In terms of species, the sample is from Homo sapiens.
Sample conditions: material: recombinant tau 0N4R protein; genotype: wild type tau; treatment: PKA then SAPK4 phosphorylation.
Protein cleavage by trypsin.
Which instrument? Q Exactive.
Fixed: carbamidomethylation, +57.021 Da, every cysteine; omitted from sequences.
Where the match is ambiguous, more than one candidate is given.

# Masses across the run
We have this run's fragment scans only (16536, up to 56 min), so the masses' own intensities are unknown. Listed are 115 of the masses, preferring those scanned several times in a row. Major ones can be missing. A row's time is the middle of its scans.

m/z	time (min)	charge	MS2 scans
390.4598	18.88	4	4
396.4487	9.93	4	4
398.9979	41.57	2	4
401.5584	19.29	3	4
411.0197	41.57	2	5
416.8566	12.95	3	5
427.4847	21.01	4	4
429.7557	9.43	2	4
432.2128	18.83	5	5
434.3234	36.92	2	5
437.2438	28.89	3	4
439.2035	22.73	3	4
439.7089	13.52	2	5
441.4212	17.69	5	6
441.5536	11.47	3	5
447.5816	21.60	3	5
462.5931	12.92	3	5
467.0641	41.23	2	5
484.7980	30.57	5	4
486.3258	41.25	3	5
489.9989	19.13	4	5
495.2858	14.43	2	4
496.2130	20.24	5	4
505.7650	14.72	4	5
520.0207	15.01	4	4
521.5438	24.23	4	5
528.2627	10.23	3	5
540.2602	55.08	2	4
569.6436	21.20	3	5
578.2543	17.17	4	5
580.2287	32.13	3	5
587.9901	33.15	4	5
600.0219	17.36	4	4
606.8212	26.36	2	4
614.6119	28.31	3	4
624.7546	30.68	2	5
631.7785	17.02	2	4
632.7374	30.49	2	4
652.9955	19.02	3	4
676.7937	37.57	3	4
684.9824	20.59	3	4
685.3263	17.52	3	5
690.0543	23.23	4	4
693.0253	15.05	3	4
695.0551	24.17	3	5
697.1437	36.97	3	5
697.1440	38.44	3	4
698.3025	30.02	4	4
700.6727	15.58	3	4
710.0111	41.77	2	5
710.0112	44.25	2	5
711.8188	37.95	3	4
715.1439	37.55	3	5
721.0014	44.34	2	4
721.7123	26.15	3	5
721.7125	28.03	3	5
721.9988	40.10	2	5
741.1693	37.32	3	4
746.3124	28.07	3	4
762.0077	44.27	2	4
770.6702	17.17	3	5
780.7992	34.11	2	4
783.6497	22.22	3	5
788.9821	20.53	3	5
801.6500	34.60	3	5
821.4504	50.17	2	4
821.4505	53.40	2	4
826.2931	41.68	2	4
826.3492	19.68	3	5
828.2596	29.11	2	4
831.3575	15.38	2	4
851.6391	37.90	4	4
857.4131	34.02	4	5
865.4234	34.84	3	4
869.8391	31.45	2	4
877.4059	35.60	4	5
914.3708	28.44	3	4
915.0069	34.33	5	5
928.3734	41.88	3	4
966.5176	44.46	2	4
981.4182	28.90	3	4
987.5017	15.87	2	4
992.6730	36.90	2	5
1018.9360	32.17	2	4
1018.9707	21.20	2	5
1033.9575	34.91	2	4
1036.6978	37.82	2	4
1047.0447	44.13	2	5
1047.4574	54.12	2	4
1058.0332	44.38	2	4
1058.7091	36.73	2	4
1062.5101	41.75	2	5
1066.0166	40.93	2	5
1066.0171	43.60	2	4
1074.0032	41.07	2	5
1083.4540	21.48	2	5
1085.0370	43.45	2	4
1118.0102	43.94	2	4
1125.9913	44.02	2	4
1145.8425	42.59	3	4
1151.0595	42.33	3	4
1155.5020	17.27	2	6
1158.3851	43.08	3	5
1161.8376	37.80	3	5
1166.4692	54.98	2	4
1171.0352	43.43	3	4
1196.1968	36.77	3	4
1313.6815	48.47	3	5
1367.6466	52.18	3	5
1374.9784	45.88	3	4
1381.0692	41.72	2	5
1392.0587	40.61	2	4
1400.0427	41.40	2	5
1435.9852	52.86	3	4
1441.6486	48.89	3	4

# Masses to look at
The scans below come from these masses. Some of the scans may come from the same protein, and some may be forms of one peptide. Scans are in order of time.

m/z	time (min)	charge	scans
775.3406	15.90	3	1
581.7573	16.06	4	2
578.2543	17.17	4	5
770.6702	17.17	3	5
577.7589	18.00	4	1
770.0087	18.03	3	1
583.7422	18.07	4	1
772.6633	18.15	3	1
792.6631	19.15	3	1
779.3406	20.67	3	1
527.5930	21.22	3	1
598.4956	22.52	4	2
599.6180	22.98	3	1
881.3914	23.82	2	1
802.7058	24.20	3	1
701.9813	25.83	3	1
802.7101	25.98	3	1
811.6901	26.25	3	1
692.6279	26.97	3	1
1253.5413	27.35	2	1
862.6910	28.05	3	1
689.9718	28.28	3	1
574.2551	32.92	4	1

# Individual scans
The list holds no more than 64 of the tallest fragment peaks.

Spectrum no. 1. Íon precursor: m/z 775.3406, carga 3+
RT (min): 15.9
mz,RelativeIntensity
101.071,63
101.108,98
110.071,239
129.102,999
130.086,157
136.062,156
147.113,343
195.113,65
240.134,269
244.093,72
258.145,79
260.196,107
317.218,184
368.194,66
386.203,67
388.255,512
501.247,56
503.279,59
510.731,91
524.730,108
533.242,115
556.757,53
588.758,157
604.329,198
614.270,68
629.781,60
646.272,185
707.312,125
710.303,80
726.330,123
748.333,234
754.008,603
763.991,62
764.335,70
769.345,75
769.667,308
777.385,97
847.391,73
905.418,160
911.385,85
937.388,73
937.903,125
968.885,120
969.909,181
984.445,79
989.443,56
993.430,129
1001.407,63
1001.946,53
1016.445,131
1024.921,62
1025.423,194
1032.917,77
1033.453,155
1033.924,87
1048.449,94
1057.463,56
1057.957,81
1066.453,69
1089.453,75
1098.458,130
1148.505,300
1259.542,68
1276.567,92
Best match: no confident match

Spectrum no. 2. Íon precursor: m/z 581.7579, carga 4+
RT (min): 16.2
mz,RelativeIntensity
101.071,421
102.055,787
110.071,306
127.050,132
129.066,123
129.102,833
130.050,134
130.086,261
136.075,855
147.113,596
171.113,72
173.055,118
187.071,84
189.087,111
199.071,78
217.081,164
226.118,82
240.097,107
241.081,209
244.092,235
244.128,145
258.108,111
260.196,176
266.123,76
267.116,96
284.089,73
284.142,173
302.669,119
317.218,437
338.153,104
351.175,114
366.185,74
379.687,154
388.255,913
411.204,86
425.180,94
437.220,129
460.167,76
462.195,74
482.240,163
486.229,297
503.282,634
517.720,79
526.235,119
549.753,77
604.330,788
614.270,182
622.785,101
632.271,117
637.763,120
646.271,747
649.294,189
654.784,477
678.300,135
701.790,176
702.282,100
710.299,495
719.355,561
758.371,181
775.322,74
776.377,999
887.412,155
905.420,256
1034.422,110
Best match: unassigned

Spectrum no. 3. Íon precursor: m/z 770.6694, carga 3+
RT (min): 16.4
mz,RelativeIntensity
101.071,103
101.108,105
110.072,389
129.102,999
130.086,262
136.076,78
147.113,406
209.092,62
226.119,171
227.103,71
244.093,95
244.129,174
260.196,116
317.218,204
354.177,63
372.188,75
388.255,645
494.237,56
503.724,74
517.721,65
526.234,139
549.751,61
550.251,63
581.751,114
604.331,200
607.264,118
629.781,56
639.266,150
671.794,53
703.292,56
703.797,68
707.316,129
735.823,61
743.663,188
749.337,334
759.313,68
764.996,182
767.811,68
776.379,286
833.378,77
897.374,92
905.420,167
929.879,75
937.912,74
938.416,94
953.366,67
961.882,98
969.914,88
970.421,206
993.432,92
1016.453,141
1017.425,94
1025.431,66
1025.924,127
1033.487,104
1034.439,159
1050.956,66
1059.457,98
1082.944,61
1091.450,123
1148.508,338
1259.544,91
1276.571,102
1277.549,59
Best match: KDQGGYTM[+15.9949]HQDQEGDTDAGLK (0.99)
Fragment matches:
| m/z | ion |
|---|---|
| 129.10 | y1-H2O+ |
| 388.26 | y4+ |
| 147.11 | y1+ |
| 110.07 | Imm-H |
| 1148.51 | y11+ |
| 749.34 | parent-CH4SO+++ |
| 776.38 | y8+ |
| 130.09 | y1-NH3+ |
| 317.22 | y3+ |
| 604.33 | y6+ |
| 765.00 | parent-NH3+++ |
| 244.13 | b2+ |
| 226.12 | b2-H2O+ |
| 905.42 | y9+ |
| 1034.44 | b9+ |
| 639.27 | b11++ |
| 1016.45 | y10-NH3+ |
| 707.32 | y13++ |
| 1091.45 | y20++ |
| 260.20 | y2+ |
| 581.75 | b10++ |
| 101.11 | a1+ |
| 1033.49 | y10+ |
| 101.07 | Imm-Q |
| 1276.57 | y12+ |
| 961.88 | b17++ |
| 1059.46 | y20-CH4SO++ |
| 244.09 | internal DQ |
| 938.42 | y18-CH4SO++ isotope |
| 897.37 | b8+ |
| 1259.54 | y12-NH3+ |
| 969.91 | y18++ |
| 136.08 | Imm-Y |
| 833.38 | b8-CH4SO+ |
| 372.19 | b3+ |
| 937.91 | y18-CH4SO++ |
| 227.10 | b2-NH3+ |
| 703.80 | b12++ isotope |
| 767.81 | b13++ |
| 953.37 | b17-NH3++ |
| 1025.43 | y19-NH3++ |
| 517.72 | b9++ |
| 354.18 | b3-H2O+ |
| 1082.94 | y20-NH3++ |
| 629.78 | y12-H2O++ |
| 703.29 | b12++ |

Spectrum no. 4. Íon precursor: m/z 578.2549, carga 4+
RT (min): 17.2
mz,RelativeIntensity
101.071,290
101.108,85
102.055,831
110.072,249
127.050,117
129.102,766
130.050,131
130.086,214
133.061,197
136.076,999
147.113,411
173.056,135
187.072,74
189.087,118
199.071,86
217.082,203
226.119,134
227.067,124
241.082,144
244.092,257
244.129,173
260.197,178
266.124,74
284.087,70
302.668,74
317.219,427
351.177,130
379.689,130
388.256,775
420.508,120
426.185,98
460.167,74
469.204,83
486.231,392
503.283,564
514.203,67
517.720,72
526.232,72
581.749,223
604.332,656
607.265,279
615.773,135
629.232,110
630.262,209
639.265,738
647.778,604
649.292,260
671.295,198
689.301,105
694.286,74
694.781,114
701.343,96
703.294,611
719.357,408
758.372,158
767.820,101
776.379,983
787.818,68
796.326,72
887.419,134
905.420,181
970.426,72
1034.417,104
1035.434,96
The same neutral mass as scan 3, in a different charge state. Recurring here: scan 3's b13++, y1+, y2+, y3+, y4+, y6+, y8+ and y9+.
Best match: KDQGGYTM[+15.9949]HQDQEGDTDAGLK (0.98)
Fragment matches:
| m/z | ion |
|---|---|
| 136.08 | Imm-Y |
| 776.38 | y8+ |
| 102.06 | Imm-E |
| 388.26 | y4+ |
| 129.10 | y1-H2O+ |
| 639.27 | b11++ |
| 604.33 | y6+ |
| 703.29 | b12++ |
| 503.28 | y5+ |
| 317.22 | y3+ |
| 147.11 | y1+ |
| 719.36 | y7+ |
| 486.23 | b5+ |
| 101.07 | Imm-Q |
| 649.29 | b6+ |
| 244.09 | internal DQ |
| 110.07 | Imm-H |
| 581.75 | b10++ |
| 130.09 | y1-NH3+ |
| 630.26 | b11-H2O++ |
| 217.08 | internal DT |
| 905.42 | y9+ |
| 260.20 | y2+ |
| 244.13 | b2+ |
| 758.37 | y8-H2O+ |
| 173.06 | internal GD |
| 226.12 | b2-H2O+ |
| 887.42 | y9-H2O+ |
| 351.18 | y7-H2O++ |
| 379.69 | y8-H2O++ |
| 189.09 | internal DT-CO |
| 694.78 | b12-NH3++ |
| 767.82 | b13++ |
| 701.34 | y7-H2O+ |
| 199.07 | internal DT-H2O |
| 101.11 | a1+ |
| 469.20 | b12+++ |
| 302.67 | y6++ |
| 266.12 | internal HQ |
| 187.07 | internal EG |
| 694.29 | b12-H2O++ |
| 517.72 | b9++ |
| 796.33 | b14++ |
| 787.82 | b14-NH3++ |

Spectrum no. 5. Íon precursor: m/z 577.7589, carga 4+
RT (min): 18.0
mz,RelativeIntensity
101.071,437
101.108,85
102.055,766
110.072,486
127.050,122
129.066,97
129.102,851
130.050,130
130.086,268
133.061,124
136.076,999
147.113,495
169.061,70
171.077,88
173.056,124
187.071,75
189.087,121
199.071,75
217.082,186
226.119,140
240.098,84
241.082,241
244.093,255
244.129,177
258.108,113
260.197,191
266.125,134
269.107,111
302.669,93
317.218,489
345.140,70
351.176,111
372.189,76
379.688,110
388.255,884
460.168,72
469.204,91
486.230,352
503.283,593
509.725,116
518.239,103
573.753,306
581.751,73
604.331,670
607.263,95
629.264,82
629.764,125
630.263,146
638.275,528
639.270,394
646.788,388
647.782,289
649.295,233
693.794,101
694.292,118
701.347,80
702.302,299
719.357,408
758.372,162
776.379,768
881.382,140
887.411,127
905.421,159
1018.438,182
Best match: no reliable match

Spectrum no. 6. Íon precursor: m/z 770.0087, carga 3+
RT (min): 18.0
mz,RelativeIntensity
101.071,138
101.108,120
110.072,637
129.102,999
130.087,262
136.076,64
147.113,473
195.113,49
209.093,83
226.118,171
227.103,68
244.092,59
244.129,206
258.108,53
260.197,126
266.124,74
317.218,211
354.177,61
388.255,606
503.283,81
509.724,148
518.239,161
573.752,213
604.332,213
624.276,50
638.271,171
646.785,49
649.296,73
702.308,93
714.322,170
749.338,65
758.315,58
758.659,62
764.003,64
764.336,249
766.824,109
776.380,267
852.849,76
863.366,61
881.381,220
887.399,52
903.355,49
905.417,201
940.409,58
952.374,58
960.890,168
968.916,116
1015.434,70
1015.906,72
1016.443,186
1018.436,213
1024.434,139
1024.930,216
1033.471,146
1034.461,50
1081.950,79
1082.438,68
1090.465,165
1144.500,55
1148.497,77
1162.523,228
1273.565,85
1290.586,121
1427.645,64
Best match: unidentified

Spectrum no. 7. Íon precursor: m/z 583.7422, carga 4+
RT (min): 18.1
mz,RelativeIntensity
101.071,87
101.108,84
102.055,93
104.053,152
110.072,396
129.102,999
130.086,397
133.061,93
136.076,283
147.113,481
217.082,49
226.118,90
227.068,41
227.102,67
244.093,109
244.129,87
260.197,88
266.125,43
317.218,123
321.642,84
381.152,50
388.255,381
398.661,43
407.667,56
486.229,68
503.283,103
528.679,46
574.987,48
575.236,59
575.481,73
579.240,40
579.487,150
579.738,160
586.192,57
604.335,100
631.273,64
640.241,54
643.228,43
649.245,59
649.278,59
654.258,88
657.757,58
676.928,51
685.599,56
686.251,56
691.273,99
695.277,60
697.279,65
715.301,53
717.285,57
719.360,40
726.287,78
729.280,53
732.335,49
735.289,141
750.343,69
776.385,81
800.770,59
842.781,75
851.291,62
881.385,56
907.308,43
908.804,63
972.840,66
Relative to scan 4, this peptide measures about 21.95 Da heavier. The peaks in common include that scan's y1+, y2+, y3+, y4+, y5+, y6+, y7+ and y8+.
Best match: KDQGGYTMHQDQEGDTDAGLK with a calcium ion in place of two protons (+37.947 Da) (unlocalised) (0.90)
Fragment matches:
| m/z | ion |
|---|---|
| 129.10 | y1-H2O+ |
| 147.11 | y1+ |
| 130.09 | y1-NH3+ |
| 110.07 | Imm-H |
| 388.26 | y4+ |
| 136.08 | Imm-Y |
| 579.74 | parent-NH3++++ isotope |
| 104.05 | Imm-M |
| 579.49 | parent-NH3++++ |
| 735.29 | y20+++ |
| 317.22 | y3+ |
| 244.09 | internal DQ |
| 503.28 | y5+ |
| 604.34 | y6+ |
| 226.12 | b2-H2O+ |
| 654.26 | y18+++ |
| 260.20 | y2+ |
| 101.07 | Imm-Q |
| 244.13 | b2+ |
| 101.11 | a1+ |
| 776.39 | y8+ |
| 726.29 | y13++ |
| 750.34 | b7+ |
| 486.23 | b5+ |
| 227.10 | b2-NH3+ |
| 972.84 | b17++ |
| 631.27 | b11++ |
| 649.25 | y12-NH3++ |
| 657.76 | y12++ |
| 717.29 | y13-H2O++ |
| 881.39 | b8+ |
| 729.28 | b20+++ |
| 381.15 | internal HQD |
| 217.08 | internal DT |
| 732.34 | b7-H2O+ |
| 266.13 | internal HQ |
| 579.24 | parent-H2O++++ |
| 719.36 | y7+ |

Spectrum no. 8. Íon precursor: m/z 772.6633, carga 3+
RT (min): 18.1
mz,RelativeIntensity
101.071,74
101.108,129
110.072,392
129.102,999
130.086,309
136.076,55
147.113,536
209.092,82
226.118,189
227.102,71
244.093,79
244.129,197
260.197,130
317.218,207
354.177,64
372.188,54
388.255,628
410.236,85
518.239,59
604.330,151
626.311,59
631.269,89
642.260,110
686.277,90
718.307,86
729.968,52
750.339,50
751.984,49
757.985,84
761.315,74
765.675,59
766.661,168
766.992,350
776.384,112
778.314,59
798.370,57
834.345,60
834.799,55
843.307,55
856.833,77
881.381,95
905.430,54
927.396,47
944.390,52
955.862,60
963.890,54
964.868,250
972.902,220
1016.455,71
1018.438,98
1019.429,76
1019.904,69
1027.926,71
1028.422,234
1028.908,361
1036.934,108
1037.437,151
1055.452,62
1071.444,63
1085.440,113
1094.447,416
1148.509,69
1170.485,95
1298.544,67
Best match: no reliable match

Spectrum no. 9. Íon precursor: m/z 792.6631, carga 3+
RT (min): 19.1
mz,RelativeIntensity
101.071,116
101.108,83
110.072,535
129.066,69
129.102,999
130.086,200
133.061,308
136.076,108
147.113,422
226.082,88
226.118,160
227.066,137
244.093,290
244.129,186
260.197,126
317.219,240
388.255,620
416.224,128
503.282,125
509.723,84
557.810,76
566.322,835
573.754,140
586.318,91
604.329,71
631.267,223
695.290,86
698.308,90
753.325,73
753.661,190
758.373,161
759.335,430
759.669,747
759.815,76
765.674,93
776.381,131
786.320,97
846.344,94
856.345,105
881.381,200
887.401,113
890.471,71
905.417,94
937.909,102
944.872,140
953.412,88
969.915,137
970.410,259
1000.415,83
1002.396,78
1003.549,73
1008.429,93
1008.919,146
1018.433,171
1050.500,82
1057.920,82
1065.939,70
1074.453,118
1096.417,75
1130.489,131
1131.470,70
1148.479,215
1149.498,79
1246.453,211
Best match: KDQGGYTMHQDQEGDT[+79.9663]DAGLK picked at isotope +2 (0.99)
Fragment matches:
| m/z | ion |
|---|---|
| 129.10 | y1-H2O+ |
| 759.67 | parent-H3PO4+++ isotope |
| 388.26 | y4+ |
| 110.07 | Imm-H |
| 759.34 | parent-H3PO4+++ |
| 147.11 | y1+ |
| 244.09 | internal DQ |
| 317.22 | y3+ |
| 631.27 | b11++ |
| 130.09 | y1-NH3+ |
| 881.38 | b8+ |
| 244.13 | b2+ |
| 1018.43 | b9+ |
| 758.37 | y8-H3PO4+ |
| 226.12 | b2-H2O+ |
| 573.75 | b10++ |
| 944.87 | y16++ |
| 1130.49 | y11-H3PO4+ |
| 260.20 | y2+ |
| 503.28 | y5+ |
| 1074.45 | y20-H3PO4++ |
| 101.07 | Imm-Q |
| 887.40 | y9-H3PO4+ |
| 136.08 | Imm-Y |
| 856.35 | y8+ |
| 786.32 | parent-NH3+++ |
| 586.32 | y6-H3PO4+ |
| 698.31 | y13-H3PO4++ |
| 695.29 | b12++ |
| 509.72 | b9++ |
| 101.11 | a1+ |
| 759.82 | b13++ |
| 1096.42 | y10-NH3+ |
| 129.07 | internal AG |

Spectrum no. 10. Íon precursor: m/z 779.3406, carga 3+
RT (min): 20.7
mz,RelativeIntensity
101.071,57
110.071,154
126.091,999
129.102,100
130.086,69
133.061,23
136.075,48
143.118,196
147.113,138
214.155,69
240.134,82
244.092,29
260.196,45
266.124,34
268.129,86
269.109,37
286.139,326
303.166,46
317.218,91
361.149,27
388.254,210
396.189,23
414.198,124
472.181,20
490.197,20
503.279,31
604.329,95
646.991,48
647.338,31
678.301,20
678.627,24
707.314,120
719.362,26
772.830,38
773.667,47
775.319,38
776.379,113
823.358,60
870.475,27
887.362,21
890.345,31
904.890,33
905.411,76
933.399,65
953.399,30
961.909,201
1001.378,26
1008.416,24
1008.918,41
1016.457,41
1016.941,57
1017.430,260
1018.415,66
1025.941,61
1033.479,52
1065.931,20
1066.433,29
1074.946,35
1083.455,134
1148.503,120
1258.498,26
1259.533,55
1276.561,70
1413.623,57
Compared with scan 7, the neutral mass is about 4.06 Da heavier. Recurring here: that scan's y1+, y2+, y3+, y4+, y5+, y6+, y7+ and y8+.
Best match: K[+42.0106]DQGGYTMHQDQEGDTDAGLK (0.70); or [+42.0106]-KDQGGYTMHQDQEGDTDAGLK (0.15)
The fragments leave the site open.
Fragment matches, assuming the first:
| m/z | ion |
|---|---|
| 126.09 | Imm-K(ac)-NH3 |
| 286.14 | b2+ |
| 1017.43 | y19-NH3++ |
| 388.25 | y4+ |
| 961.91 | y18++ |
| 143.12 | a1+ |
| 110.07 | Imm-H |
| 147.11 | y1+ |
| 1083.46 | y20++ |
| 414.20 | b3+ |
| 1148.50 | y11+ |
| 707.31 | y13++ |
| 776.38 | y8+ |
| 129.10 | y1-H2O+ |
| 604.33 | y6+ |
| 317.22 | y3+ |
| 268.13 | b2-H2O+ |
| 905.41 | y9+ |
| 1276.56 | y12+ |
| 130.09 | y1-NH3+ |
| 933.40 | y17++ |
| 1025.94 | y19++ |
| 823.36 | y15++ |
| 1413.62 | y13+ |
| 1016.94 | y19-H2O++ |
| 101.07 | Imm-Q |
| 1259.53 | y12-NH3+ |
| 1033.48 | y10+ |
| 136.08 | Imm-Y |
| 773.67 | parent-NH3+++ |
| 260.20 | y2+ |
| 1016.46 | y10-NH3+ |
| 772.83 | y14++ |
| 775.32 | b7-NH3+ |
| 1074.95 | y20-NH3++ |
| 266.12 | internal HQ |
| 904.89 | y16++ |
| 503.28 | y5+ |
| 953.40 | y18-NH3++ |
| 244.09 | internal DQ |
| 719.36 | y7+ |
| 396.19 | b3-H2O+ |

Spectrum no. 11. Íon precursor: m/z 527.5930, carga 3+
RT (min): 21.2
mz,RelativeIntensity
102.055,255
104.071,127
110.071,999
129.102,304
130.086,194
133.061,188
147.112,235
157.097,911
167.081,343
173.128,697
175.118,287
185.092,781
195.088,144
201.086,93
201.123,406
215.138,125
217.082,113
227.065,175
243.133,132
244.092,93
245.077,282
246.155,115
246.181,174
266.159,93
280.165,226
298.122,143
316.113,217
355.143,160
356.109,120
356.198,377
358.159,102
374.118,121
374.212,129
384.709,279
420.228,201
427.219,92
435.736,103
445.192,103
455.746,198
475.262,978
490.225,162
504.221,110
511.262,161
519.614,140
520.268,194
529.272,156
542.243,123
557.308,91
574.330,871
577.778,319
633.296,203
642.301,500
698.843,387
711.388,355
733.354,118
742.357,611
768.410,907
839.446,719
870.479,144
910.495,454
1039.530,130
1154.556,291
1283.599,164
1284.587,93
Best match: PSLEDEAAGHVTQAR (0.99)
Fragment matches:
| m/z | ion |
|---|---|
| 110.07 | Imm-H |
| 475.26 | y4+ |
| 157.10 | a2+ |
| 768.41 | y7+ |
| 574.33 | y5+ |
| 185.09 | b2+ |
| 839.45 | y8+ |
| 173.13 | internal SL-CO |
| 742.36 | y14++ |
| 642.30 | y12++ |
| 201.12 | internal SL |
| 698.84 | y13++ |
| 356.20 | y6++ |
| 711.39 | y6+ |
| 167.08 | b2-H2O+ |
| 577.78 | y11++ |
| 1154.56 | y11+ |
| 175.12 | y1+ |
| 245.08 | internal ED |
| 384.71 | y7++ |
| 102.06 | Imm-E |
| 280.17 | b3-H2O+ |
| 316.11 | internal DEA |
| 633.30 | y12-H2O++ |
| 420.23 | y8++ |
| 455.75 | y9++ |
| 520.27 | y10++ |
| 227.07 | internal ED-H2O |
| 1283.60 | y12+ |
| 511.26 | y10-H2O++ |
| 195.09 | internal GH |
| 243.13 | internal LE |
| 1039.53 | y10+ |
| 374.21 | y3+ |
| 215.14 | internal LE-CO |
| 542.24 | b5+ |
| 374.12 | internal EDE |
| 356.11 | internal EDE-H2O |
| 733.35 | y14-H2O++ |
| 246.16 | y2+ |
| 217.08 | internal ED-CO |
| 504.22 | b10++ |
| 445.19 | internal SLED |
| 358.16 | internal LED |
| 201.09 | internal EA |
| 427.22 | b4+ |
| 557.31 | y5-NH3+ |

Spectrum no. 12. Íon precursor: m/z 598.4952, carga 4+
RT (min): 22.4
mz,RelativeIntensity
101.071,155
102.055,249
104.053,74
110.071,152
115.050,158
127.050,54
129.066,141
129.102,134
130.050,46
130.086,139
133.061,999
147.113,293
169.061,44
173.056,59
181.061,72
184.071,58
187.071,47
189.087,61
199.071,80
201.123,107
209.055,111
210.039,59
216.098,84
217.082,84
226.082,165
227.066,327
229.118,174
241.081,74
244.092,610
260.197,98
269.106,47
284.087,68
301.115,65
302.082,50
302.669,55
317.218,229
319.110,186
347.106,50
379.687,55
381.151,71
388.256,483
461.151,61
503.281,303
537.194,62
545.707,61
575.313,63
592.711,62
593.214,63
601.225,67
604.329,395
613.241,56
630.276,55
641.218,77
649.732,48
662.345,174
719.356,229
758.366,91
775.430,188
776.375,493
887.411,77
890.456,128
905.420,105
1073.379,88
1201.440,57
Best match: KDQGGYT[+79.9663]M[+15.9949]HQDQEGDTDAGLK picked at isotope +1 (0.55); or KDQGGY[+79.9663]TM[+15.9949]HQDQEGDTDAGLK picked at isotope +1 (0.30)
The fragments leave the site open.
Fragment matches, assuming the first:
| m/z | ion |
|---|---|
| 244.09 | internal DAG |
| 776.38 | y8+ |
| 388.26 | y4+ |
| 604.33 | y6+ |
| 503.28 | y5+ |
| 147.11 | y1+ |
| 102.06 | Imm-E |
| 317.22 | y3+ |
| 719.36 | y7+ |
| 101.07 | Imm-Q |
| 110.07 | Imm-H |
| 130.09 | y1-NH3+ |
| 129.10 | y1-H2O+ |
| 905.42 | y9+ |
| 260.20 | y2+ |
| 758.37 | y8-H2O+ |
| 887.41 | y9-H2O+ |
| 104.05 | Imm-M |
| 381.15 | internal HQD |
| 301.12 | internal DQG |
| 379.69 | y8-H2O++ |
| 630.28 | y12-NH3++ |
| 302.67 | y6++ |

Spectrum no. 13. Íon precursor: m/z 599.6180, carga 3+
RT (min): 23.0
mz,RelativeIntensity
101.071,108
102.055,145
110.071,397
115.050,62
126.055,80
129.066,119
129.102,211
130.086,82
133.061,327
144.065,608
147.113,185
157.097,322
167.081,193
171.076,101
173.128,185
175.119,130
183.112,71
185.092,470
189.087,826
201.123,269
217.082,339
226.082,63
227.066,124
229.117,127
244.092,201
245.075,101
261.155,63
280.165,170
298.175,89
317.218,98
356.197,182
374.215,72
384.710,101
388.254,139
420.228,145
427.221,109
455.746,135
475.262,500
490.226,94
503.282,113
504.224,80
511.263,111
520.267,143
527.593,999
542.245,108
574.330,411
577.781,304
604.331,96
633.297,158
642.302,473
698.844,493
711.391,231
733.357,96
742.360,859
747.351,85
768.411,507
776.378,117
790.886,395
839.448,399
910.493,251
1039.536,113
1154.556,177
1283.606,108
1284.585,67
Against scan 11, the neutral mass is about 216.08 Da heavier. The peaks in common include scan 11's y10+, y10++, y11+, y11++, y12+, y12++, y13++ and y14++.
Best match: DTPSLEDEAAGHVTQAR (0.99)
Fragment matches:
| m/z | ion |
|---|---|
| 527.59 | y15+++ |
| 742.36 | y14++ |
| 189.09 | a2+ |
| 768.41 | y7+ |
| 475.26 | y4+ |
| 698.84 | y13++ |
| 642.30 | y12++ |
| 185.09 | internal PS |
| 574.33 | y5+ |
| 839.45 | y8+ |
| 110.07 | Imm-H |
| 790.89 | y15++ |
| 217.08 | b2+ |
| 157.10 | internal PS-CO |
| 577.78 | y11++ |
| 201.12 | internal SL |
| 910.49 | y9+ |
| 711.39 | y6+ |
| 167.08 | internal PS-H2O |
| 173.13 | internal SL-CO |
| 356.20 | y6++ |
| 1154.56 | y11+ |
| 280.17 | internal PSL-H2O |
| 633.30 | y12-H2O++ |
| 102.06 | Imm-E |
| 420.23 | y8++ |
| 520.27 | y10++ |
| 455.75 | y9++ |
| 175.12 | y1+ |
| 227.07 | internal ED-H2O |
| 129.07 | internal AG |
| 1039.54 | y10+ |
| 511.26 | y10-H2O++ |
| 427.22 | internal PSLE |
| 1283.61 | y12+ |
| 542.25 | internal PSLED |
| 101.07 | Imm-Q |
| 384.71 | y7++ |
| 245.08 | internal ED |
| 733.36 | y14-H2O++ |
| 298.18 | internal PSL |
| 374.22 | y3+ |
| 183.11 | internal SL-H2O |

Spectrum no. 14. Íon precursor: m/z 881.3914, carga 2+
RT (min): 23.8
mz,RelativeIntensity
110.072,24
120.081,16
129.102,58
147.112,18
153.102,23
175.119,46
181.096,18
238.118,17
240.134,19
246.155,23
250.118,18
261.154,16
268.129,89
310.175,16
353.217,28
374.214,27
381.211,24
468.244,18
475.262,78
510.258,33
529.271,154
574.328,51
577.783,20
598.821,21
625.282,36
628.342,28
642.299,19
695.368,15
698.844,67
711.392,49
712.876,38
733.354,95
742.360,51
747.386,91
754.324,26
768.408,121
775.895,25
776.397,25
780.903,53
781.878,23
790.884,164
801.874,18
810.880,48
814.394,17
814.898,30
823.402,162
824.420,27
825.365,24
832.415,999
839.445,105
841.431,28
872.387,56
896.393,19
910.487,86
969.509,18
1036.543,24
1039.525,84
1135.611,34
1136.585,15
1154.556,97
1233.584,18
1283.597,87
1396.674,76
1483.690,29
Relative to scan 13, the neutral mass is about 35.06 Da lighter. Shared peaks include scan 13's y10+, y11+, y11++, y12+, y12++, y13++, y14++ and y15++.
Best match: T[+79.9663]PSLEDEAAGHVTQAR (0.98)
Fragment matches:
| m/z | ion |
|---|---|
| 790.88 | y15++ |
| 768.41 | y7+ |
| 839.45 | y8+ |
| 1154.56 | y11+ |
| 733.35 | y14-H2O++ |
| 268.13 | b3-H3PO4+ |
| 1283.60 | y12+ |
| 910.49 | y9+ |
| 1039.53 | y10+ |
| 475.26 | y4+ |
| 1396.67 | y13+ |
| 698.84 | y13++ |
| 872.39 | parent-H2O++ |
| 574.33 | y5+ |
| 742.36 | y14++ |
| 711.39 | y6+ |
| 175.12 | y1+ |
| 625.28 | b6-H3PO4+ |
| 510.26 | b5-H3PO4+ |
| 1483.69 | y14+ |
| 374.21 | y3+ |
| 754.32 | b7-H3PO4+ |
| 381.21 | b4-H3PO4+ |
| 110.07 | Imm-H |
| 825.37 | b8-H3PO4+ |
| 781.88 | y15-H2O++ |
| 246.16 | y2+ |
| 577.78 | y11++ |
| 896.39 | b9-H3PO4+ |
| 642.30 | y12++ |
| 181.10 | b2-H3PO4+ |

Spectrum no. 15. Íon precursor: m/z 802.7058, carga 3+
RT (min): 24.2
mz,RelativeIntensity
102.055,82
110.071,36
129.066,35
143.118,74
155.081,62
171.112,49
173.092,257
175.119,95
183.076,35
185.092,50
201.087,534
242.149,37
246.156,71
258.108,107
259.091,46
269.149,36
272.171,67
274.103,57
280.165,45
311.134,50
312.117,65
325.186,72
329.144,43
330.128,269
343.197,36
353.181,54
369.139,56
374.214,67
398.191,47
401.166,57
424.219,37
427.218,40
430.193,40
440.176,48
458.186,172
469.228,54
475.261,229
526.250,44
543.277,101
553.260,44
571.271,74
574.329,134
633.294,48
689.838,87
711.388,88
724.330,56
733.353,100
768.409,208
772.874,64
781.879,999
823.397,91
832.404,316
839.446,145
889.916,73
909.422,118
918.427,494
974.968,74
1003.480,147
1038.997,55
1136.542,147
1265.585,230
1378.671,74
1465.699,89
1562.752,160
Best match: AEEAGIGDTPSLEDE[-18.0106]AAGHVTQAR (0.45); or AEEAGIGDTPSLED[-18.0106]EAAGHVTQAR (0.40)
The fragments leave the site open.
Fragment matches, assuming the first:
| m/z | ion |
|---|---|
| 781.88 | y15++ |
| 201.09 | b2+ |
| 918.43 | y18++ |
| 832.40 | y16++ |
| 330.13 | b3+ |
| 173.09 | a2+ |
| 1265.59 | y12+ |
| 475.26 | y4+ |
| 768.41 | y7+ |
| 458.19 | b5+ |
| 1562.75 | y15+ |
| 1003.48 | y20++ |
| 1136.54 | y11+ |
| 839.45 | y8+ |
| 574.33 | y5+ |
| 909.42 | y18-H2O++ |
| 258.11 | internal EAG |
| 543.28 | a6+ |
| 733.35 | y14++ |
| 175.12 | y1+ |
| 823.40 | y16-H2O++ |
| 1465.70 | y14+ |
| 711.39 | y6+ |
| 689.84 | y13++ |
| 102.06 | Imm-E |
| 1378.67 | y13+ |
| 143.12 | internal GI-CO |
| 571.27 | b6+ |
| 974.97 | y19++ |
| 889.92 | y17++ |
| 246.16 | y2+ |
| 374.21 | y3+ |
| 312.12 | b3-H2O+ |
| 772.87 | y15-H2O++ |
| 401.17 | b4+ |
| 274.10 | internal GDT |
| 369.14 | internal DE[-18.0106]AA |
| 1039.00 | y21++ |
| 185.09 | internal PS |
| 311.13 | internal E[-18.0106]AAG |
| 171.11 | internal GI |
| 440.18 | b5-H2O+ |
| 633.29 | y12++ |
| 259.09 | internal EE |
| 553.26 | b6-H2O+ |
| 430.19 | a5+ |
| 427.22 | internal PSLE |
| 242.15 | internal AGI |
| 110.07 | Imm-H |
| 183.08 | b2-H2O+ |
| 129.07 | internal AG |

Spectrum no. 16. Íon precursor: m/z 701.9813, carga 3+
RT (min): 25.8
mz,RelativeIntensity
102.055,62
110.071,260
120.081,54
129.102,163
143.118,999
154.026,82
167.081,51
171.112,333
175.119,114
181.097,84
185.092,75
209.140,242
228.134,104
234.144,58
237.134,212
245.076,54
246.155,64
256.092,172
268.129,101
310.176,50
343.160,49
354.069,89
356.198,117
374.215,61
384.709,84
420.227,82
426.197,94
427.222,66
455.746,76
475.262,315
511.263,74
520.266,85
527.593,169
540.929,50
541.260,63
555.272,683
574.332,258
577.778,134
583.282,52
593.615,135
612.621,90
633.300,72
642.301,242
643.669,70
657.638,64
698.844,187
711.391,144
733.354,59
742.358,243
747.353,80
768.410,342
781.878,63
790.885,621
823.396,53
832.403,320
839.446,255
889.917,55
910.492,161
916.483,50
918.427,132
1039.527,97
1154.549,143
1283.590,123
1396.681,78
Relative to scan 14, the neutral mass is about 342.15 Da heavier. Recurring here: that scan's y11+, y11++, y12+, y12++, y13+, y13++, y14++ and y15++.
Best match: GIGDT[+79.9663]PSLEDEAAGHVTQAR (0.95)
Fragment matches:
| m/z | ion |
|---|---|
| 143.12 | a2+ |
| 790.89 | y15++ |
| 768.41 | y7+ |
| 171.11 | b2+ |
| 832.40 | y16-H3PO4++ |
| 475.26 | y4+ |
| 110.07 | Imm-H |
| 574.33 | y5+ |
| 839.45 | y8+ |
| 742.36 | y14++ |
| 642.30 | y12++ |
| 209.14 | internal HV-CO |
| 237.13 | internal HV |
| 698.84 | y13++ |
| 910.49 | y9+ |
| 711.39 | y6+ |
| 1154.55 | y11+ |
| 577.78 | y11++ |
| 918.43 | y18-H3PO4++ |
| 1283.59 | y12+ |
| 356.20 | y6++ |
| 175.12 | y1+ |
| 228.13 | b3+ |
| 1039.53 | y10+ |
| 426.20 | b5-H3PO4+ |
| 354.07 | internal GDT[+79.9663] |
| 520.27 | y10++ |
| 384.71 | y7++ |
| 420.23 | y8++ |
| 1396.68 | y13+ |
| 455.75 | y9++ |
| 185.09 | internal PS |
| 511.26 | y10-H2O++ |
| 633.30 | y12-H2O++ |
| 246.16 | y2+ |
| 781.88 | y15-H2O++ |
| 102.06 | Imm-E |
| 374.22 | y3+ |
| 733.35 | y14-H2O++ |
| 889.92 | y17-H3PO4++ |
| 245.08 | internal ED |
| 167.08 | internal PS-H2O |
| 343.16 | b4+ |

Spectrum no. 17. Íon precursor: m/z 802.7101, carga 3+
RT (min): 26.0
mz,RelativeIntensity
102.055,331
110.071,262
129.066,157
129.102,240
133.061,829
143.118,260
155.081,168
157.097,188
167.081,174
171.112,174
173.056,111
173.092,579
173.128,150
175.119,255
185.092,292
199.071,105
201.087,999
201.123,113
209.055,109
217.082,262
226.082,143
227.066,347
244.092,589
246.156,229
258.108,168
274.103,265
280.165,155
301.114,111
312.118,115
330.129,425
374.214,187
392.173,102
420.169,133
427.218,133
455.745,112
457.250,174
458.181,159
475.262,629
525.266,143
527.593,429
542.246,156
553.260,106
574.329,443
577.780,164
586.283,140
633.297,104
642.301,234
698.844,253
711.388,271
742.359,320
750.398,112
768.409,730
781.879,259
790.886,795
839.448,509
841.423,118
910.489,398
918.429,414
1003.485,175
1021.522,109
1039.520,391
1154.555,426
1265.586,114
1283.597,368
Against scan 13, this peptide measures about 609.28 Da heavier. Shared peaks include that scan's y10+, y11+, y11++, y12+, y12++, y13++, y14++ and y15++.
Best match: AEEAGIGD[-18.0106]TPSLEDEAAGHVTQAR (0.70); or AEEAGIGDT[-18.0106]PSLEDEAAGHVTQAR (0.15); or none of these (0.15)
The fragments leave the site open.
Fragment matches, assuming the first:
| m/z | ion |
|---|---|
| 201.09 | b2+ |
| 790.89 | y15++ |
| 768.41 | y7+ |
| 475.26 | y4+ |
| 173.09 | a2+ |
| 839.45 | y8+ |
| 574.33 | y5+ |
| 1154.56 | y11+ |
| 330.13 | b3+ |
| 918.43 | y18++ |
| 910.49 | y9+ |
| 1039.52 | y10+ |
| 1283.60 | y12+ |
| 102.06 | Imm-E |
| 742.36 | y14++ |
| 185.09 | internal PS |
| 711.39 | y6+ |
| 110.07 | Imm-H |
| 143.12 | internal GI-CO |
| 781.88 | y15-H2O++ |
| 175.12 | y1+ |
| 698.84 | y13++ |
| 642.30 | y12++ |
| 246.16 | y2+ |
| 157.10 | internal PS-CO |
| 374.21 | y3+ |
| 1003.49 | y20++ |
| 171.11 | internal GI |
| 457.25 | y4-H2O+ |
| 167.08 | internal PS-H2O |
| 258.11 | internal EAG |
| 577.78 | y11++ |
| 129.07 | internal AG |
| 542.25 | internal PSLED |
| 173.13 | internal SL-CO |
| 427.22 | internal PSLE |
| 312.12 | b3-H2O+ |
| 1265.59 | y12-H2O+ |
| 201.12 | internal SL |
| 455.75 | y9++ |
| 750.40 | y7-H2O+ |
| 1021.52 | y10-H2O+ |
| 553.26 | b6-H2O+ |
| 199.07 | internal D[-18.0106]T |
| 633.30 | y12-H2O++ |

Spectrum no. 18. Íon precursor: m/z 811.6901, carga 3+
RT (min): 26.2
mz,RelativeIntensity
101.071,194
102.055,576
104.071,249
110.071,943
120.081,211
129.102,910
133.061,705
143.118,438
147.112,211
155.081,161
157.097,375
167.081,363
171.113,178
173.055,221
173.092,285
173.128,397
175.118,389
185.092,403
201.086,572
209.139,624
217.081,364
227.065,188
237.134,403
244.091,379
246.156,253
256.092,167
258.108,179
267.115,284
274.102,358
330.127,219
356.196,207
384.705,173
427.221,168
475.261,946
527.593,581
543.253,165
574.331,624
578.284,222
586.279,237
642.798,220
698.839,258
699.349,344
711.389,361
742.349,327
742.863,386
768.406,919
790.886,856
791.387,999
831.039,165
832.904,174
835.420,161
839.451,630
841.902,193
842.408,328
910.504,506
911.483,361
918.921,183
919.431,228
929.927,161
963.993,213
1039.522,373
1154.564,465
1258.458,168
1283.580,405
Compared with scan 16, the neutral mass is about 329.13 Da heavier. The peaks in common include scan 16's y7++, y8+, y10+, y11+, y12+, y13++, y14++ and y15++.
Best match: EEAGIGDT[+79.9663]PSLEDEAAGHVTQAR (0.98)
Fragment matches:
| m/z | ion |
|---|---|
| 791.39 | y15++ isotope |
| 475.26 | y4+ |
| 110.07 | Imm-H |
| 768.41 | y7+ |
| 790.89 | y15++ |
| 839.45 | y8+ |
| 574.33 | y5+ |
| 102.06 | a1+ |
| 1154.56 | y11+ |
| 1283.58 | y12+ |
| 175.12 | y1+ |
| 1039.52 | y10+ |
| 711.39 | y6+ |
| 742.35 | y14++ |
| 698.84 | y13++ |
| 246.16 | y2+ |
| 330.13 | b3+ |
| 356.20 | y6++ |
| 101.07 | Imm-Q |
| 258.11 | internal EAG |
| 384.71 | y7++ |

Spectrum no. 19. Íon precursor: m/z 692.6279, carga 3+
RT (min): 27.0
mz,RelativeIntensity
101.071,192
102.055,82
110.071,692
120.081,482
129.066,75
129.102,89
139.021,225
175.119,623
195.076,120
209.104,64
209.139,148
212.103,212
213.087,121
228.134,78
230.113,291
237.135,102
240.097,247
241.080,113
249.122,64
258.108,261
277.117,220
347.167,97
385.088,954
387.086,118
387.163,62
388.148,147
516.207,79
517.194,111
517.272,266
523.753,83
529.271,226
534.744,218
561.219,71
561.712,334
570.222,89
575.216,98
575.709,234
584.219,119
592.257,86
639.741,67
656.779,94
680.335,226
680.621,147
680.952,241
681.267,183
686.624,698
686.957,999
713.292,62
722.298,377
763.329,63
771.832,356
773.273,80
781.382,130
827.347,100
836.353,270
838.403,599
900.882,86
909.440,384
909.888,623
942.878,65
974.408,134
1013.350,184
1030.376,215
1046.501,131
Best match: QEFEVMEDHAGTYGLGDR + a sodium ion in place of a proton (+21.982 Da) (site open) (0.90)
Fragment matches:
| m/z | ion |
|---|---|
| 686.96 | parent-NH3+++ |
| 686.62 | parent-H2O+++ |
| 110.07 | Imm-H |
| 175.12 | y1+ |
| 909.89 | y16++ |
| 838.40 | y8+ |
| 120.08 | Imm-F |
| 909.44 | y9+ |
| 722.30 | y13++ |
| 771.83 | y14++ |
| 230.11 | a2+ |
| 836.35 | y15++ |
| 517.27 | y5+ |
| 258.11 | b2+ |
| 240.10 | b2-H2O+ |
| 575.71 | b9-NH3++ |
| 680.34 | y6+ |
| 277.12 | internal EF |
| 1030.38 | b8+ |
| 101.07 | a1+ |
| 1013.35 | b8-NH3+ |
| 388.15 | b3-NH3+ |
| 974.41 | y17++ |
| 1046.50 | y10+ |
| 781.38 | y7+ |
| 584.22 | b9++ |
| 241.08 | b2-NH3+ |
| 517.19 | b4-NH3+ |
| 827.35 | y15-H2O++ |
| 575.22 | b9-H2O++ |
| 347.17 | y3+ |
| 656.78 | y12++ |
| 900.88 | y16-H2O++ |
| 523.75 | y10++ |
| 102.06 | Imm-E |
| 516.21 | b4-H2O+ |
| 228.13 | internal GLG |
| 129.07 | internal AG |
| 639.74 | b11-NH3++ |
| 942.88 | b17-NH3++ |
| 209.10 | internal HA |
| 249.12 | internal EF-CO |
| 387.16 | b3-H2O+ |
| 713.29 | y13-H2O++ |

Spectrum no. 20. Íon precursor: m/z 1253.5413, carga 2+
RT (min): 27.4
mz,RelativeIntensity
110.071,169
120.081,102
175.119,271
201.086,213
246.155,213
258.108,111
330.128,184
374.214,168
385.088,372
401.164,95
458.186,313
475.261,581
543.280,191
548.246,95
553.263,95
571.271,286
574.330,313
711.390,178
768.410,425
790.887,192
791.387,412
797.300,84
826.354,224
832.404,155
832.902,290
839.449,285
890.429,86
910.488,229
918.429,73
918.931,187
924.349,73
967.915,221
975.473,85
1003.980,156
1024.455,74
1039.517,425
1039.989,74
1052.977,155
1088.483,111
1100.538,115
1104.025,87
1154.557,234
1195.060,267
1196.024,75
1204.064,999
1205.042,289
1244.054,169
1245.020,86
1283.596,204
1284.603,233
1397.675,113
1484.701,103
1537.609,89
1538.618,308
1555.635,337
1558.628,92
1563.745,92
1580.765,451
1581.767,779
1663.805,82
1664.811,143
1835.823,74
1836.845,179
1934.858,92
Best match: AEEAGIGDT[+79.9663]PSLEDEAAGHVTQAR picked at isotope +2 (0.90)
Fragment matches:
| m/z | ion |
|---|---|
| 1581.77 | y15+ isotope |
| 475.26 | y4+ |
| 1580.77 | y15+ |
| 768.41 | y7+ |
| 1039.52 | y10+ |
| 791.39 | y15++ isotope |
| 458.19 | b5+ |
| 574.33 | y5+ |
| 832.90 | y16-H3PO4++ isotope |
| 571.27 | b6+ |
| 839.45 | y8+ |
| 175.12 | y1+ |
| 1154.56 | y11+ |
| 1284.60 | y12+ isotope |
| 910.49 | y9+ |
| 826.35 | b9-H3PO4+ |
| 246.16 | y2+ |
| 201.09 | b2+ |
| 1283.60 | y12+ |
| 790.89 | y15++ |
| 543.28 | a6+ |
| 918.93 | y18-H3PO4++ isotope |
| 330.13 | b3+ |
| 711.39 | y6+ |
| 110.07 | Imm-H |
| 374.21 | y3+ |
| 832.40 | y16-H3PO4++ |
| 1664.81 | y16-H3PO4+ isotope |
| 258.11 | internal EAG |
| 401.16 | b4+ |
| 553.26 | b6-H2O+ |
| 1563.75 | y15-NH3+ |
| 1663.81 | y16-H3PO4+ |
| 918.43 | y18-H3PO4++ |

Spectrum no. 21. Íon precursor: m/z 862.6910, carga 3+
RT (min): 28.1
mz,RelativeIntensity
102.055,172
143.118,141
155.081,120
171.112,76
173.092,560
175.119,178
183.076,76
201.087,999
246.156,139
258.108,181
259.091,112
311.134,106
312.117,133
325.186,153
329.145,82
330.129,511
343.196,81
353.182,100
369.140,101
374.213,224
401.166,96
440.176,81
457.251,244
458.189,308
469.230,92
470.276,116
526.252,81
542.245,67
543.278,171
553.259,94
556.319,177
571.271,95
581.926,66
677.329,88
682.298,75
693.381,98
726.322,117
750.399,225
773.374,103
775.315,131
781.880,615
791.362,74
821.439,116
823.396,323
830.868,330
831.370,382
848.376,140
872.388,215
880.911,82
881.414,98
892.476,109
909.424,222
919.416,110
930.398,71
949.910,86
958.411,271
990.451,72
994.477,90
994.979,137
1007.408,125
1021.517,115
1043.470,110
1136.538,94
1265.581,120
Best match: AEEAGIGDT[+79.9663]PSLEDEAAGHVT[+79.9663]QAR picked at isotope +2 (0.99)
Fragment matches:
| m/z | ion |
|---|---|
| 201.09 | b2+ |
| 781.88 | y15-H3PO4++ |
| 173.09 | a2+ |
| 330.13 | b3+ |
| 831.37 | y15++ isotope |
| 830.87 | y15++ |
| 458.19 | b5+ |
| 958.41 | y18-H3PO4++ |
| 457.25 | y4-H3PO4+ |
| 750.40 | y7-H3PO4+ |
| 374.21 | y3+ |
| 872.39 | y16-H3PO4++ |
| 258.11 | internal EAG |
| 175.12 | y1+ |
| 556.32 | y5-H3PO4+ |
| 102.06 | Imm-E |
| 543.28 | a6+ |
| 143.12 | internal GI-CO |
| 848.38 | y7+ |
| 246.16 | y2+ |
| 312.12 | b3-H2O+ |
| 1007.41 | y18++ |
| 1265.58 | y12-H3PO4+ |
| 821.44 | y8-H3PO4+ |
| 1021.52 | y10-H3PO4+ |
| 259.09 | internal EE |
| 919.42 | y8+ |
| 1043.47 | y20-H3PO4++ |
| 892.48 | y9-H3PO4+ |
| 693.38 | y6-H3PO4+ |
| 401.17 | b4+ |
| 571.27 | b6+ |
| 1136.54 | y11-H3PO4+ |
| 553.26 | b6-H2O+ |
| 329.15 | internal EAAG |
| 440.18 | b5-H2O+ |
| 171.11 | internal GI |
| 183.08 | b2-H2O+ |
| 791.36 | y6+ |
| 990.45 | y9+ |
| 542.25 | internal PSLED |

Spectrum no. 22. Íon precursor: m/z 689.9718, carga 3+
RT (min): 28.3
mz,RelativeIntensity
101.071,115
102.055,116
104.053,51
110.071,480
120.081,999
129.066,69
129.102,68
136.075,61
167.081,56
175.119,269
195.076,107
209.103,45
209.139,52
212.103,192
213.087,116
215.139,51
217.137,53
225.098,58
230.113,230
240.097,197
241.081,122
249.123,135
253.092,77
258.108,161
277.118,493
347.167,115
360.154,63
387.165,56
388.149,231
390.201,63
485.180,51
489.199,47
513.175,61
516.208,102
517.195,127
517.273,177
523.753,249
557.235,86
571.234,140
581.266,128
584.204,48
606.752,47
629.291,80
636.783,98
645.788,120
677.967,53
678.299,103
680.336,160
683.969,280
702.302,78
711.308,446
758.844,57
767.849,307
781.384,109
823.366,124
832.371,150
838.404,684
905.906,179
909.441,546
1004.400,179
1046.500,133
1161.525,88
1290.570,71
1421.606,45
Best match: no confident match

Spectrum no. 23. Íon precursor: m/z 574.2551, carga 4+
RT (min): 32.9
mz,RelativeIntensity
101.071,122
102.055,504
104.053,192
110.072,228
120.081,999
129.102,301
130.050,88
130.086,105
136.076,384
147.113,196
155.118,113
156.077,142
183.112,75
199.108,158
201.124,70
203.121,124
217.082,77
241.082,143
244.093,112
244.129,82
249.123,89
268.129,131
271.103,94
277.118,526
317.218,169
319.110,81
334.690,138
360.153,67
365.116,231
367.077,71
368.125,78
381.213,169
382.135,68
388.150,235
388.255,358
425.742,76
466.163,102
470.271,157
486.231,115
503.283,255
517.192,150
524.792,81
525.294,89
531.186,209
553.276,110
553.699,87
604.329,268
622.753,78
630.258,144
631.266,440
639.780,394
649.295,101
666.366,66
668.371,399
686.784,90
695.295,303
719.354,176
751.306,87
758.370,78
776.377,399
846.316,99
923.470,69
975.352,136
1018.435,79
Relative to scan 3, the neutral mass is about 16.00 Da lighter. Shared peaks include scan 3's b2+, y1+, y3+, y4+, y6+ and y8+. Shifted by that mass, divided by the ion's charge: scan 3's b9+ to 1018.44, b11++ to 631.27, b12++ to 695.30.
Best match: KDQGGYTMHQDQEGDTDAGLK (0.99)
Fragment matches:
| m/z | ion |
|---|---|
| 102.06 | Imm-E |
| 631.27 | b11++ |
| 776.38 | y8+ |
| 136.08 | Imm-Y |
| 388.26 | y4+ |
| 695.30 | b12++ |
| 129.10 | y1-H2O+ |
| 604.33 | y6+ |
| 503.28 | y5+ |
| 110.07 | Imm-H |
| 147.11 | y1+ |
| 104.05 | Imm-M |
| 719.35 | y7+ |
| 317.22 | y3+ |
| 101.07 | Imm-Q |
| 486.23 | b5+ |
| 244.09 | internal DAG |
| 130.09 | y1-NH3+ |
| 649.30 | b6+ |
| 686.78 | b12-NH3++ |
| 751.31 | b13-NH3++ |
| 244.13 | b2+ |
| 1018.44 | b9+ |
| 622.75 | b11-NH3++ |
| 758.37 | y8-H2O+ |

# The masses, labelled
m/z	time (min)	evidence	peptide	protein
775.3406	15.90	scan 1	unknown	-
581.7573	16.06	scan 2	unknown	-
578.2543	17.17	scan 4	KDQGGYTM[+15.9949]HQDQEGDTDAGLK	MAPT
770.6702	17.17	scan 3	KDQGGYTM[+15.9949]HQDQEGDTDAGLK	MAPT
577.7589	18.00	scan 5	unknown	-
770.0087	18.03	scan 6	unknown	-
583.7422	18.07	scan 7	KDQGGYTMHQDQEGDTDAGLK with a calcium ion in place of two protons (+37.947 Da) (unlocalised)	MAPT
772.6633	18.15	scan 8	unknown	-
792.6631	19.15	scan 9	KDQGGYTMHQDQEGDT[+79.9663]DAGLK picked at isotope +2	MAPT
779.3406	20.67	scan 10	K[+42.0106]DQGGYTMHQDQEGDTDAGLK (site uncertain)	MAPT
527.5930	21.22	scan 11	PSLEDEAAGHVTQAR	a variant or close relative of MAPT
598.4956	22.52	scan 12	KDQGGYT[+79.9663]M[+15.9949]HQDQEGDTDAGLK picked at isotope +1 (site uncertain)	MAPT
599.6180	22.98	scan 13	DTPSLEDEAAGHVTQAR	a variant or close relative of MAPT
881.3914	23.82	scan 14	T[+79.9663]PSLEDEAAGHVTQAR	a variant or close relative of MAPT
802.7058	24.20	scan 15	AEEAGIGDTPSLEDE[-18.0106]AAGHVTQAR (site uncertain)	a variant or close relative of MAPT
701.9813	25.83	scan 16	GIGDT[+79.9663]PSLEDEAAGHVTQAR	a variant or close relative of MAPT
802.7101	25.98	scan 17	AEEAGIGD[-18.0106]TPSLEDEAAGHVTQAR (site uncertain)	a variant or close relative of MAPT
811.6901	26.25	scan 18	EEAGIGDT[+79.9663]PSLEDEAAGHVTQAR	a variant or close relative of MAPT
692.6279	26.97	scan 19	QEFEVMEDHAGTYGLGDR with a sodium ion in place of a proton (+21.982 Da) (unlocalised)	MAPT
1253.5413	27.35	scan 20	AEEAGIGDT[+79.9663]PSLEDEAAGHVTQAR picked at isotope +2	a variant or close relative of MAPT
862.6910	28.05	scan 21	AEEAGIGDT[+79.9663]PSLEDEAAGHVT[+79.9663]QAR picked at isotope +2	a variant or close relative of MAPT
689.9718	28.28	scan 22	unknown	-
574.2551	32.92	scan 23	KDQGGYTMHQDQEGDTDAGLK	MAPT

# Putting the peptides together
- Scans 3, 4, 7, 9, 10, 11, 12, 13, 14, 15, 16, 17, 18, 19, 20, 21 and 23: 8 peptides of Microtubule-associated protein tau (MAPT, P10636) or of its close relatives.